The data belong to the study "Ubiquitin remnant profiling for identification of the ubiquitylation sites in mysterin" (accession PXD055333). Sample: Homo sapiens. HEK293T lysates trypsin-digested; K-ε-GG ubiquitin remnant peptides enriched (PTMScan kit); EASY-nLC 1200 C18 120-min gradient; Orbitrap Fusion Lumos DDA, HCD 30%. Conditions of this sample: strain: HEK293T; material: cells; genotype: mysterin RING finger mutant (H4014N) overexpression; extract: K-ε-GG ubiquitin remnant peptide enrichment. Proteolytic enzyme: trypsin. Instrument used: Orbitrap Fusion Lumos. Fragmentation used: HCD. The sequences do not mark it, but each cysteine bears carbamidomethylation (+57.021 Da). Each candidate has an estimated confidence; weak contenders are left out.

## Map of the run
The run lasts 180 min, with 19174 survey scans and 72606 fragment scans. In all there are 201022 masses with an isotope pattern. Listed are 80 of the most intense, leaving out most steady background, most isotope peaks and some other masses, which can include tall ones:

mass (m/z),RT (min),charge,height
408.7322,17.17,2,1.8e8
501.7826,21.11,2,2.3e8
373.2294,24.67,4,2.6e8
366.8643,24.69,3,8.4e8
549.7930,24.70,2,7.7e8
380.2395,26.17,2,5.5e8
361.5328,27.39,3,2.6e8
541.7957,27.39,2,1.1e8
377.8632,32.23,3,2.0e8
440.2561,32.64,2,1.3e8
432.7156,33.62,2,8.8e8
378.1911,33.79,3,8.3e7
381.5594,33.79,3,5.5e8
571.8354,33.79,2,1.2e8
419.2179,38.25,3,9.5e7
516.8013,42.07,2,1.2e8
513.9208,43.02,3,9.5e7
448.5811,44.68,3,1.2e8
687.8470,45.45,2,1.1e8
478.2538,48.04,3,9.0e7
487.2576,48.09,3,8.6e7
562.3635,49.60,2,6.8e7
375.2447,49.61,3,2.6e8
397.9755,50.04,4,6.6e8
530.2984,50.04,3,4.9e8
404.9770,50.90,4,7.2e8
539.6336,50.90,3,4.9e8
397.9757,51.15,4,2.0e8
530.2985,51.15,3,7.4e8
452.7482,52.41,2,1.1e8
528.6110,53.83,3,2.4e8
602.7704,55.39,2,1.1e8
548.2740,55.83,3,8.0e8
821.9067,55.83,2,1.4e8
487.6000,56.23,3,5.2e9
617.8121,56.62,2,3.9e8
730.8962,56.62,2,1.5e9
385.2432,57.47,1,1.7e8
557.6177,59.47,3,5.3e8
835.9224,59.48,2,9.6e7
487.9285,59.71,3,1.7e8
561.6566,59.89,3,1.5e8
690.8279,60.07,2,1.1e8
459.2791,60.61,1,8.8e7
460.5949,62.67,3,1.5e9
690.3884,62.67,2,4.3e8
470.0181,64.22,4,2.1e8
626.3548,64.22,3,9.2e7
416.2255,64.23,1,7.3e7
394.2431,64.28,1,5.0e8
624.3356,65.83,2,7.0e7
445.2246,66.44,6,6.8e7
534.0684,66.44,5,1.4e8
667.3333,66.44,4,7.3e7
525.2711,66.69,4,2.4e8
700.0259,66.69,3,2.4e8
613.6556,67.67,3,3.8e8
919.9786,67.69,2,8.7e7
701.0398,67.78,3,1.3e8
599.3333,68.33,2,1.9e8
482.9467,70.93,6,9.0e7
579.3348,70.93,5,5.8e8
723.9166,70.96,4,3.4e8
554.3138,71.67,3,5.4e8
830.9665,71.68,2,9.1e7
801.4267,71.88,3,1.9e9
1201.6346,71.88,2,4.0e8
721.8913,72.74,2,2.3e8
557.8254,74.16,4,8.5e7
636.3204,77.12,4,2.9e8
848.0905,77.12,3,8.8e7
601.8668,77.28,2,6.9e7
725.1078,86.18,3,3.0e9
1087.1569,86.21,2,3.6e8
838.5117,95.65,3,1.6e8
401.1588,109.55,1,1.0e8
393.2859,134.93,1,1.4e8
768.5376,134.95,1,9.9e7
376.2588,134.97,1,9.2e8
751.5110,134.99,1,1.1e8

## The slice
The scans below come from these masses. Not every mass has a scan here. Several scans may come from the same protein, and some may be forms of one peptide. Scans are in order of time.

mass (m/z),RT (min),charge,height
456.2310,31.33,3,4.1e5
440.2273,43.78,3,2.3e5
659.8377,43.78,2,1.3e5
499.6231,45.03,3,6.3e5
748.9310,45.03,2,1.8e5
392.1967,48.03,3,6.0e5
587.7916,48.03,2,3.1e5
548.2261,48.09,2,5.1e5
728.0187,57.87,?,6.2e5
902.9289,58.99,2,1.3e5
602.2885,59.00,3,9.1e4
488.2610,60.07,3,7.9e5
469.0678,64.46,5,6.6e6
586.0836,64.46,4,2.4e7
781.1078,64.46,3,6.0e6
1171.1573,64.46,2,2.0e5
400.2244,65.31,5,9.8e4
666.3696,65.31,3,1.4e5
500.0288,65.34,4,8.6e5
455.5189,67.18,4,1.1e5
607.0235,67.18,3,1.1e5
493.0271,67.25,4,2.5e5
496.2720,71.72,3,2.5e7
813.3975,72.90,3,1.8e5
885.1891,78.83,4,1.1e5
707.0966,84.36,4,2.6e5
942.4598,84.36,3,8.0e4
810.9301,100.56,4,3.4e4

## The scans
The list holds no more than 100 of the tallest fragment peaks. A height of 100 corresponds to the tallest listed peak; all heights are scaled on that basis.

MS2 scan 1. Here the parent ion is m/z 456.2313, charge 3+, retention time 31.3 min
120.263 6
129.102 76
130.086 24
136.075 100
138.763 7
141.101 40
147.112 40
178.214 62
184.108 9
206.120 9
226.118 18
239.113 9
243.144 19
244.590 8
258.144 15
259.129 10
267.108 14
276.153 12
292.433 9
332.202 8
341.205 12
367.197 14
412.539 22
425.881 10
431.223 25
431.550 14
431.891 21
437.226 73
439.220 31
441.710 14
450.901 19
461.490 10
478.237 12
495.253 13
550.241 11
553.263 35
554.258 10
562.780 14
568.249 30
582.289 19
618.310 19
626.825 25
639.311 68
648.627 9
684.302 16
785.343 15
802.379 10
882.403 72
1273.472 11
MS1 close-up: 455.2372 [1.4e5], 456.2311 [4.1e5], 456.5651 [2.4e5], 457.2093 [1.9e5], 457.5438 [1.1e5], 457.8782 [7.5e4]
Assignment: KNK(gg)PTMNYEK
Estimated confidence: 75%
Next best: K(gg)NKPTMNYEK, probability 20%
Marked peaks (first sequence): imm Y (136.075) | y1-H2O (129.102) | y7 (882.403) | y1 (147.112) | y4 (553.263) | y3 (439.220) | y1-NH3 (130.086) | b2 (243.144) | b2-NH3 (226.118) | y5 (684.302) | y6 (785.343) | y2-H2O (258.144) | y7^2 (441.710) | y8^2 (562.780) | y2 (276.153) | y8-NH3^2 (554.258) | y2-NH3 (259.129)

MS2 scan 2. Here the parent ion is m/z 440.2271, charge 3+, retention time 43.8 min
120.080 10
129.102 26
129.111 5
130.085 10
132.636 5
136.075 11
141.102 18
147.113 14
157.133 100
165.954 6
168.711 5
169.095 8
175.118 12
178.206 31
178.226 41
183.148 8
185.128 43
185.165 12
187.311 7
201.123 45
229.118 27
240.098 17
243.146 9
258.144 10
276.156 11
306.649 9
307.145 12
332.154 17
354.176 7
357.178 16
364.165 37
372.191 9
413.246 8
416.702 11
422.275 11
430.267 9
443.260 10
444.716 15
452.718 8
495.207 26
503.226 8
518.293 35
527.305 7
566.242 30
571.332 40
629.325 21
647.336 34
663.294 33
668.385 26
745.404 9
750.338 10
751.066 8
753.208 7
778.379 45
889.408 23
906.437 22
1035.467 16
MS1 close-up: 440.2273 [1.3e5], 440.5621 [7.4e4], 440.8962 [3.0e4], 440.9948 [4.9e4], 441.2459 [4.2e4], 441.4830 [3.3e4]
Assignment: ALVEQMEK(gg)EK
Estimated confidence: 99%
Marked peaks: a2 (157.133) | y5 (778.379) | b2 (185.128) | y3 (518.293) | y4 (647.336) | y1-H2O (129.102) | y6-NH3 (889.408) | y6 (906.437) | y4-H2O (629.325) | VEQ internal (357.178) | y7 (1035.467) | y6-H2O^2 (444.716) | y1 (147.113) | y2 (276.156) | y2-H2O (258.144) | y1-NH3 (130.085) | MEK(gg) internal (503.226) | b4 (413.246)

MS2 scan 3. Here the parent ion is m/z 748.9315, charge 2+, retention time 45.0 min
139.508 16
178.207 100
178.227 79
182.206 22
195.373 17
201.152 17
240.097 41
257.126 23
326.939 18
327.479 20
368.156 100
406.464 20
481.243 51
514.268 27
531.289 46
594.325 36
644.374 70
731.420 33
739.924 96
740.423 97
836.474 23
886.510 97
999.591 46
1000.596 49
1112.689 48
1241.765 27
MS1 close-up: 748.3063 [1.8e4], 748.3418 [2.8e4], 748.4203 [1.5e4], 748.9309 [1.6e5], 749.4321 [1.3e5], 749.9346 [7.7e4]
Assignment: QQQLLK(gg)LQQQK
Estimated confidence: 99%
Marked peaks: b3-NH3 (368.156) | y6 (886.510) | precursor-NH3^2 (740.423) | precursor-H2O^2 (739.924) | y5 (644.374) | b4-NH3 (481.243) | y7+i (1000.596) | y8 (1112.689) | y4 (531.289) | y7 (999.591) | b2-NH3 (240.097) | b5-NH3 (594.325) | y4-NH3 (514.268) | b2 (257.126) | b6-NH3 (836.474)

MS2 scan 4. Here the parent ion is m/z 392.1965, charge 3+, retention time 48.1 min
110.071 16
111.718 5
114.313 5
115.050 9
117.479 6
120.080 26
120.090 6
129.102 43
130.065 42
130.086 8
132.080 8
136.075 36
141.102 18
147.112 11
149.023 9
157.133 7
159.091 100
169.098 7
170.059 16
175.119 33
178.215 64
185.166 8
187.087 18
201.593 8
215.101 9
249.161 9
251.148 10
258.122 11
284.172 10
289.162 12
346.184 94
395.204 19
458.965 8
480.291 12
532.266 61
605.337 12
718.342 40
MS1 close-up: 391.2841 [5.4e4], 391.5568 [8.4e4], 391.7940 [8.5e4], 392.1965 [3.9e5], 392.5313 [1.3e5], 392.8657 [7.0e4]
Assignment: VDK(gg)WWGNR
Estimated confidence: 99%
Marked peaks: imm W (159.091) | y3 (346.184) | y4 (532.266) | y5 (718.342) | y1 (175.119) | y2 (289.162) | y4-NH3^2 (258.122) | b2 (215.101)

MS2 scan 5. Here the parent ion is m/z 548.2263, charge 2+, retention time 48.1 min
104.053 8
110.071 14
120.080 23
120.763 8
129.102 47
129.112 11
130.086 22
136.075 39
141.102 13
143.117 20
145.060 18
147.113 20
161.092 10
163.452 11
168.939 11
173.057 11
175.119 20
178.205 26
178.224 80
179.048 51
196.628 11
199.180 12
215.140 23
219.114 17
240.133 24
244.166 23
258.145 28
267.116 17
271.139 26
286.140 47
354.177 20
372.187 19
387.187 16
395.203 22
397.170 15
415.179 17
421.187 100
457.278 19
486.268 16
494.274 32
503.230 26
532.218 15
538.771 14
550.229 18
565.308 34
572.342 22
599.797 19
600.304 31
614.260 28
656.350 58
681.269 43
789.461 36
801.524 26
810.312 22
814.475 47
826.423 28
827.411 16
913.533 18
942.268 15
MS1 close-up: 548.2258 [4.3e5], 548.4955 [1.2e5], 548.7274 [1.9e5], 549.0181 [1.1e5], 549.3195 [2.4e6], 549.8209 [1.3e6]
Assignment: DGLEMEK(gg)C
Estimated confidence: 99%
Marked peaks: y2 (421.187) | y1 (179.048) | b3 (286.140) | y4 (681.269) | a3 (258.145) | MEK(gg) internal (503.230) | y5 (810.312) | a2 (145.060) | y3 (550.229) | b4 (415.179) | a4 (387.187) | y3-H2O (532.218) | b4-H2O (397.170) | b2 (173.057) | imm M (104.053)

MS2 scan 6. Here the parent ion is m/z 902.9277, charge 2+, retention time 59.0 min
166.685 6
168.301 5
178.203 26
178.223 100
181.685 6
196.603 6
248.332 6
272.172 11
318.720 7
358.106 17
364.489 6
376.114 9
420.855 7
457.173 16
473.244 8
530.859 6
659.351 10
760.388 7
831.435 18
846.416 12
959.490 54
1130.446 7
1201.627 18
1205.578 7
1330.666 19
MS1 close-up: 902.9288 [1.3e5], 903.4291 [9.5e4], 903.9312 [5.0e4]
Assignment: (ac)-MDSVEK(gg)GAATSVSNPR
Estimated confidence: 99%
Marked peaks: y10 (959.490) | y12 (1330.666) | y11 (1201.627) | y8 (831.435) | b3-H2O (358.106) | b4-H2O (457.173) | y2 (272.172) | y6 (659.351) | b3 (376.114) | y4 (473.244) | y7 (760.388)

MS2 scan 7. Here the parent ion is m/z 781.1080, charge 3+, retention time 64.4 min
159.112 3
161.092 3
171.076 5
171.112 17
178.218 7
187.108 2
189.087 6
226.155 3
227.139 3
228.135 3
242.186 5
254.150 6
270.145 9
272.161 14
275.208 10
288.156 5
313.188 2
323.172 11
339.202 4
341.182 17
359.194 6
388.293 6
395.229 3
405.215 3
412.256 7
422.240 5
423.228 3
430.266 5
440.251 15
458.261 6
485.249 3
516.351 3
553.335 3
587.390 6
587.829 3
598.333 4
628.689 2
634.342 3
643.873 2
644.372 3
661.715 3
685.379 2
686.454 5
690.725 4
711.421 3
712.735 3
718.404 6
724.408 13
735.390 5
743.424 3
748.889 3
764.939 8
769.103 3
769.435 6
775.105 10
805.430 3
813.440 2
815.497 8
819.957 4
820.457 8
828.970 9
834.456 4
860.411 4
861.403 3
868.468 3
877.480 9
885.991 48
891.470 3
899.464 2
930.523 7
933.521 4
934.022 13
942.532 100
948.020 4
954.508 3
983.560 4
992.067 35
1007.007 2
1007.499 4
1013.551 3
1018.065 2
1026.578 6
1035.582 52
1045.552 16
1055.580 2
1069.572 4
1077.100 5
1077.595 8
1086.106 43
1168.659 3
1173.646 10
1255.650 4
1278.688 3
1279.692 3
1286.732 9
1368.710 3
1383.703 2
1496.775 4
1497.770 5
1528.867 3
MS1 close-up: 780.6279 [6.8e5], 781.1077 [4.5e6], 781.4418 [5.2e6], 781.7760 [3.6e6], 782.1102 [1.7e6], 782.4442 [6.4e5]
Assignment: GLTSVINQK(gg)LKDDEVAQLKK
Estimated confidence: 99%
Marked peaks: y15^2 (942.532) | y17^2 (1035.582) | y14^2 (885.991) | y18^2 (1086.106) | y16^2 (992.067) | b2 (171.112) | b4-H2O (341.182) | y9 (1045.552) | b5-H2O (440.251) | b3 (272.161) | y18^3 (724.408) | y15-NH3^2 (934.022) | precursor-H2O^3 (775.105) | y10 (1173.646) | y2 (275.208) | y11 (1286.732) | y13^2 (828.970) | y14-NH3^2 (877.480) | TSV-H2O internal (270.145) | y18-NH3^2 (1077.595) | y12^2 (764.939) | y13-NH3^2 (820.457) | y7 (815.497) | y8 (930.523) | VAQL internal (412.256) | y5 (587.390) | b5 (458.261) | TS internal (189.087) | y17-H2O^2 (1026.578) | b3-H2O (254.150) | y3 (388.293) | b4 (359.194) | y18-H2O^2 (1077.100) | TS-H2O internal (171.076) | LK internal (242.186) | y6 (686.454) | a5 (430.266) | TSV internal (288.156) | y15-H2O^2 (933.521) | INQK(gg) internal (598.333) | y17^3 (690.725) | y13-H2O^2 (819.957) | y16-NH3^2 (983.560) | y12 (1528.867) | b6-H2O (553.335) | y4 (516.351) | NQK(gg) internal (485.249) | TS-CO internal (161.092) | y11^2+i (644.372) | b10 (1168.659) | SV-CO internal (159.112) | IN internal (228.135) | y11^2 (643.873) | b9 (1055.580) | AQL internal (313.188) | b7 (685.379) | b8 (813.440) | SV internal (187.108)

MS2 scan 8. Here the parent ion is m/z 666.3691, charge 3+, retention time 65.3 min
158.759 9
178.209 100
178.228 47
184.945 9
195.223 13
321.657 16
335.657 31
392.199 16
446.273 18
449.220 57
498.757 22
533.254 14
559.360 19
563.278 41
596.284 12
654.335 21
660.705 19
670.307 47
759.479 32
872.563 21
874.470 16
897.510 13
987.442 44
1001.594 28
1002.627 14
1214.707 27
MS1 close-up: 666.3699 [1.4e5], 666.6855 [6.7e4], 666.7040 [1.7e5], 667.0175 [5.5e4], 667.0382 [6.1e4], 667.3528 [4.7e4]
Assignment: RDFNHINVELSLLGK(gg)K
Estimated confidence: 90%
Next best: RDFNHINVELSLLGKK(gg), probability 10%
Marked peaks (first sequence): b7^2 (449.220) | b5 (670.307) | b9^2 (563.278) | y6 (759.479) | b5^2 (335.657) | y8 (1001.594) | y10 (1214.707) | b8^2 (498.757) | y7 (872.563) | b11-H2O^2 (654.335) | y4 (559.360) | precursor-NH3^3 (660.705) | y3 (446.273) | b6^2 (392.199) | b4 (533.254)

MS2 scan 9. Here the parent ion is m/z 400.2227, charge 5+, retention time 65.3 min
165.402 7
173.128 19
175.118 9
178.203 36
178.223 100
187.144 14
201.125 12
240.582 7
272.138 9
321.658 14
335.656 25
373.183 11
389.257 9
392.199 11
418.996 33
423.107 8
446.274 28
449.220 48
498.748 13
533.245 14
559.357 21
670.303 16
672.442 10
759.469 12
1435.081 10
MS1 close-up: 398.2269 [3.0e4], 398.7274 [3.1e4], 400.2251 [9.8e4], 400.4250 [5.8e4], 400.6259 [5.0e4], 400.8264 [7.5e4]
The same neutral mass as scan 8, in a different charge state and at about the same time. The peaks in common include that scan's b5, b5^2, b6^2, b7^2, b8^2, y3, y4 and y6.
Assignment: RDFNHINVELSLLGK(gg)K
Estimated confidence: 98%
Marked peaks: b7^2 (449.220) | y3 (446.274) | b5^2 (335.656) | y4 (559.357) | LS-CO internal (173.128) | b5 (670.303) | b4 (533.245) | b8^2 (498.748) | y6 (759.469) | LS internal (201.125) | b6^2 (392.199) | y5 (672.442) | y2 (389.257) | b2 (272.138)

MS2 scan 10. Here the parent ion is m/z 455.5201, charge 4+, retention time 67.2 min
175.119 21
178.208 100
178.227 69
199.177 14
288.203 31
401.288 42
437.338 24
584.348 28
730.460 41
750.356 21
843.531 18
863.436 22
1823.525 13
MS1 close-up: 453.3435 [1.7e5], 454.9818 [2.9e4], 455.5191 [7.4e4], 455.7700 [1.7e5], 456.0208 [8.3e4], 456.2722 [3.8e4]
Assignment: LNEQHQLILSK(gg)LLR
Estimated confidence: 99%
Marked peaks: y3 (401.288) | y5 (730.460) | y2 (288.203) | b7 (863.436) | y1 (175.119) | b6 (750.356) | y6 (843.531)

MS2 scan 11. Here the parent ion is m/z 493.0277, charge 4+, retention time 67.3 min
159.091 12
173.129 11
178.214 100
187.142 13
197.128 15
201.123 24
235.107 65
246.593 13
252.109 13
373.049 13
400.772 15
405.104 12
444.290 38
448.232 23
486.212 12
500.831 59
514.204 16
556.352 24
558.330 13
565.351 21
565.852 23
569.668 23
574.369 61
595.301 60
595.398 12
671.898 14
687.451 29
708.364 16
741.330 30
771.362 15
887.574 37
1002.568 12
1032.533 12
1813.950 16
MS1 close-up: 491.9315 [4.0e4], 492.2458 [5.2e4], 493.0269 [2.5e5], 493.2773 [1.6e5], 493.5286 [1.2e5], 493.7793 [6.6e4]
Assignment: DFNHINVELSLLGKK(gg)K
Estimated confidence: 50%
Next best: DFNHINVELSLLGK(gg)KK, probability 40%; DFNHINVELSLLGKKK(gg), probability 5%
Marked peaks (first sequence): a2 (235.107) | y4 (574.369) | y8^2 (500.831) | y7^2 (444.290) | y7 (887.574) | b6 (741.330) | y5 (687.451) | y9-H2O^2 (556.352) | LS internal (201.123) | y9^2+i (565.852) | y14^3 (569.668) | y9^2 (565.351) | b4 (514.204) | y6^2 (400.772) | y11^2 (671.898) | NH internal (252.109) | a4 (486.212) | LS-CO internal (173.129)

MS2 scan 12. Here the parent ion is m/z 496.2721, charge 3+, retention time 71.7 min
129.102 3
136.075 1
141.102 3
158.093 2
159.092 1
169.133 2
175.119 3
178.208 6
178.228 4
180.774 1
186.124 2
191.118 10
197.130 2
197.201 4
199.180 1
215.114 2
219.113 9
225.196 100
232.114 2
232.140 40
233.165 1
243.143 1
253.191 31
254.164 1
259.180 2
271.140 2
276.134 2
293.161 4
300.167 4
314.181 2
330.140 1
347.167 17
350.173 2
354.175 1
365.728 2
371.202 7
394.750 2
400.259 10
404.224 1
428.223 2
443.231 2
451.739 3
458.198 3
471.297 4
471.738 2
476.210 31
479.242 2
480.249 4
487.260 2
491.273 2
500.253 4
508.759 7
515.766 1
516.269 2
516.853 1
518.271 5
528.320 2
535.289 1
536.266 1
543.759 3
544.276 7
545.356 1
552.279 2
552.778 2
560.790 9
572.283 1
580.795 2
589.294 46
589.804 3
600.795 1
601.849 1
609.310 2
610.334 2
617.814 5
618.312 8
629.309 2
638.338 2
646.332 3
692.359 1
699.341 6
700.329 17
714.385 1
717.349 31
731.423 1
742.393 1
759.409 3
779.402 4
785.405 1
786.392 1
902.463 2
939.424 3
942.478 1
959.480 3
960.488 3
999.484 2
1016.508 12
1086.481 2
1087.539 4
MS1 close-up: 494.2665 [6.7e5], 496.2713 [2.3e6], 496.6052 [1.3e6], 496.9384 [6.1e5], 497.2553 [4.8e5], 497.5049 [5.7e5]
Assignment: unassigned

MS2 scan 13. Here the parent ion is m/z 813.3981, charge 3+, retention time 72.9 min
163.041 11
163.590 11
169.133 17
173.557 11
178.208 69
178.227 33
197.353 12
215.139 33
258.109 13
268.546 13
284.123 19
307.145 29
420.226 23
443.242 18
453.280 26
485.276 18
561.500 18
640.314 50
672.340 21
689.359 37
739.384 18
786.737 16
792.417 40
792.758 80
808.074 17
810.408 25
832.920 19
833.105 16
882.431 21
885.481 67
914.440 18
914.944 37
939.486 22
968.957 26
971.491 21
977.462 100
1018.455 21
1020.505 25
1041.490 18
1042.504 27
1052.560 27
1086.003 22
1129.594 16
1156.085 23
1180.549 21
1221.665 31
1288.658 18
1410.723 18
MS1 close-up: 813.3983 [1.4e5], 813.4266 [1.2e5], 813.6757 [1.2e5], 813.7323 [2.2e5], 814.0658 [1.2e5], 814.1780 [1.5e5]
Assignment: VGLSGAPADACSTAQK(gg)AVGYICK
Estimated confidence: 90%
Marked peaks: y17^2 (977.462) | y5 (640.314) | y2 (307.145) | y8 (1052.560) | y17-NH3^2 (968.957) | y3 (420.226) | PAD internal (284.123) | b6 (485.276) | y6 (739.384) | y19^2 (1041.490) | ADA internal (258.109)

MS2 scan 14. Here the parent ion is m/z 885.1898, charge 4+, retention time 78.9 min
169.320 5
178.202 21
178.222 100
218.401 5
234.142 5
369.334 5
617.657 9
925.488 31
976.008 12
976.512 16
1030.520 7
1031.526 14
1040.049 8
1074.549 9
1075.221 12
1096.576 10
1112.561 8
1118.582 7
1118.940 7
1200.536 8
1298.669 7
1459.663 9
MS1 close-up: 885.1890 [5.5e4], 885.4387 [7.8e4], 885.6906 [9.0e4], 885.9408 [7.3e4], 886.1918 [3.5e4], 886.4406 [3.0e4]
Assignment: GEMMDLQHGSLFLQTPK(gg)IVADKDYSVTANSK
Estimated confidence: 65%
Next best: GEMMDLQHGSLFLQTPKIVADK(gg)DYSVTANSK, probability 20%
Marked peaks (first sequence): y16^2 (925.488) | y17^2+i (976.512) | y18-NH3^2 (1031.526) | y17^2 (976.008) | y19^2 (1096.576) | b13 (1459.663) | y10 (1112.561) | y18^2 (1040.049) | y27^3 (1030.520) | y23^2 (1298.669) | y2 (234.142)

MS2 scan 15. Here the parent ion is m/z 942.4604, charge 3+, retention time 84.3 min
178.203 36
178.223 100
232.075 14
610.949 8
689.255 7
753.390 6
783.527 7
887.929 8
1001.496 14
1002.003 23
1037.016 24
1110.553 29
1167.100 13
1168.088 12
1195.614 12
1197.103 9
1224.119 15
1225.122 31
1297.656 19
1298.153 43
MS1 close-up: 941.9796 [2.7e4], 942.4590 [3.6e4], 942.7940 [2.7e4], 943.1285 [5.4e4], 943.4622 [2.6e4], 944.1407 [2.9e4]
Assignment: ACFGGLFANLIRPGDAK(gg)AVCGEMTR
Estimated confidence: 90%
Marked peaks: y23^2+i (1298.153) | y19^2 (1110.553) | y18^2 (1037.016) | y17^2+i (1002.003) | y23^2 (1297.656) | y22^2 (1224.119) | b2 (232.075) | y17^2 (1001.496) | y20^2 (1167.100) | y21^2 (1195.614) | y15^2 (887.929)

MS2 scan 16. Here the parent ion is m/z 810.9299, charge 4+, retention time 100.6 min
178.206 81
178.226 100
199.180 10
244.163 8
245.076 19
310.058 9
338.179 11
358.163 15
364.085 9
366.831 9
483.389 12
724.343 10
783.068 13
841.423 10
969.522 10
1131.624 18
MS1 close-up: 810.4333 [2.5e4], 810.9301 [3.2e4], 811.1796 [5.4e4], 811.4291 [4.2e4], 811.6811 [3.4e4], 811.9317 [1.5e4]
Assignment: DELILEGNDIELVSNSAALIQQATTVK(gg)NK
Estimated confidence: 50%
Next best: DELILEGNDIELVSNSAALIQQATTVKNK(gg), probability 10%
Marked peaks (first sequence): b2 (245.076) | y9 (1131.624) | b3 (358.163)

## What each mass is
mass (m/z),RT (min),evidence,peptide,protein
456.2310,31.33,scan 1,KNK(gg)PTMNYEK (site uncertain),GABPA
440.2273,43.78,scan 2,ALVEQMEK(gg)EK,BIRC6
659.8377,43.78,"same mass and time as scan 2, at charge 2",ALVEQMEK(gg)EK,BIRC6
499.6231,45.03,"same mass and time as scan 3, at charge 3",QQQLLK(gg)LQQQK,BIRC6
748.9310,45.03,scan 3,QQQLLK(gg)LQQQK,BIRC6
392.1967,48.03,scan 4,VDK(gg)WWGNR,RPL9
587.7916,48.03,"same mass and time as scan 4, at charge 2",VDK(gg)WWGNR,RPL9
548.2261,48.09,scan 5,DGLEMEK(gg)C,TPT1
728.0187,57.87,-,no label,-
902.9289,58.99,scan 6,(ac)-MDSVEK(gg)GAATSVSNPR,CMAS
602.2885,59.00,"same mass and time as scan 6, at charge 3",(ac)-MDSVEK(gg)GAATSVSNPR,CMAS
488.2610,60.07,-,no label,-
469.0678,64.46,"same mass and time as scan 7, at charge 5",GLTSVINQK(gg)LKDDEVAQLKK,LDHB
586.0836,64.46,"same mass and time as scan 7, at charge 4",GLTSVINQK(gg)LKDDEVAQLKK,LDHB
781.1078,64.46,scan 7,GLTSVINQK(gg)LKDDEVAQLKK,LDHB
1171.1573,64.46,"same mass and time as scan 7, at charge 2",GLTSVINQK(gg)LKDDEVAQLKK,LDHB
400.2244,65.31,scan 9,RDFNHINVELSLLGK(gg)K,RPL9
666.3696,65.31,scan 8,RDFNHINVELSLLGK(gg)K (site uncertain),RPL9
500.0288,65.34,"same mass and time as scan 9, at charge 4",RDFNHINVELSLLGK(gg)K,RPL9
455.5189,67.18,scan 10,LNEQHQLILSK(gg)LLR,SMAP1
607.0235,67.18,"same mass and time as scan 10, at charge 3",LNEQHQLILSK(gg)LLR,SMAP1
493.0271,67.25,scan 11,DFNHINVELSLLGKK(gg)K (site uncertain),RPL9
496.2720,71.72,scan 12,no label,-
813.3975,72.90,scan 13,VGLSGAPADACSTAQK(gg)AVGYICK,CMAS
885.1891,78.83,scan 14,GEMMDLQHGSLFLQTPK(gg)IVADKDYSVTANSK (site uncertain),LDHB
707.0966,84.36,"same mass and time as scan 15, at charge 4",ACFGGLFANLIRPGDAK(gg)AVCGEMTR,BIRC6
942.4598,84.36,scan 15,ACFGGLFANLIRPGDAK(gg)AVCGEMTR,BIRC6
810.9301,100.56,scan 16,DELILEGNDIELVSNSAALIQQATTVK(gg)NK (uncertain),"RPL9, if the peptide is right"

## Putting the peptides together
- Scans 2, 3 and 15: 3 peptides of Dual E2 ubiquitin-conjugating enzyme/E3 ubiquitin-protein ligase BIRC6 (BIRC6, Q9NR09). These scans cover residues 1638-1648, 2251-2260 and 2891-2915 of its 4857 residues.
- Scans 4, 8, 9 and 11: 3 peptides of Large ribosomal subunit protein uL6 (RPL9, P32969). These scans cover residues 36-52 and 57-64 of its 192 residues. Scan 16 may belong here too.
- Scans 6 and 13: 2 peptides of N-acylneuraminate cytidylyltransferase (CMAS, Q8NFW8). These scans cover residues 1-16 and 384-406 of its 434 residues.
- Scans 7 and 14: 2 peptides of L-lactate dehydrogenase B chain (LDHB, P07195). These scans cover residues 61-91 and 300-319 of its 334 residues.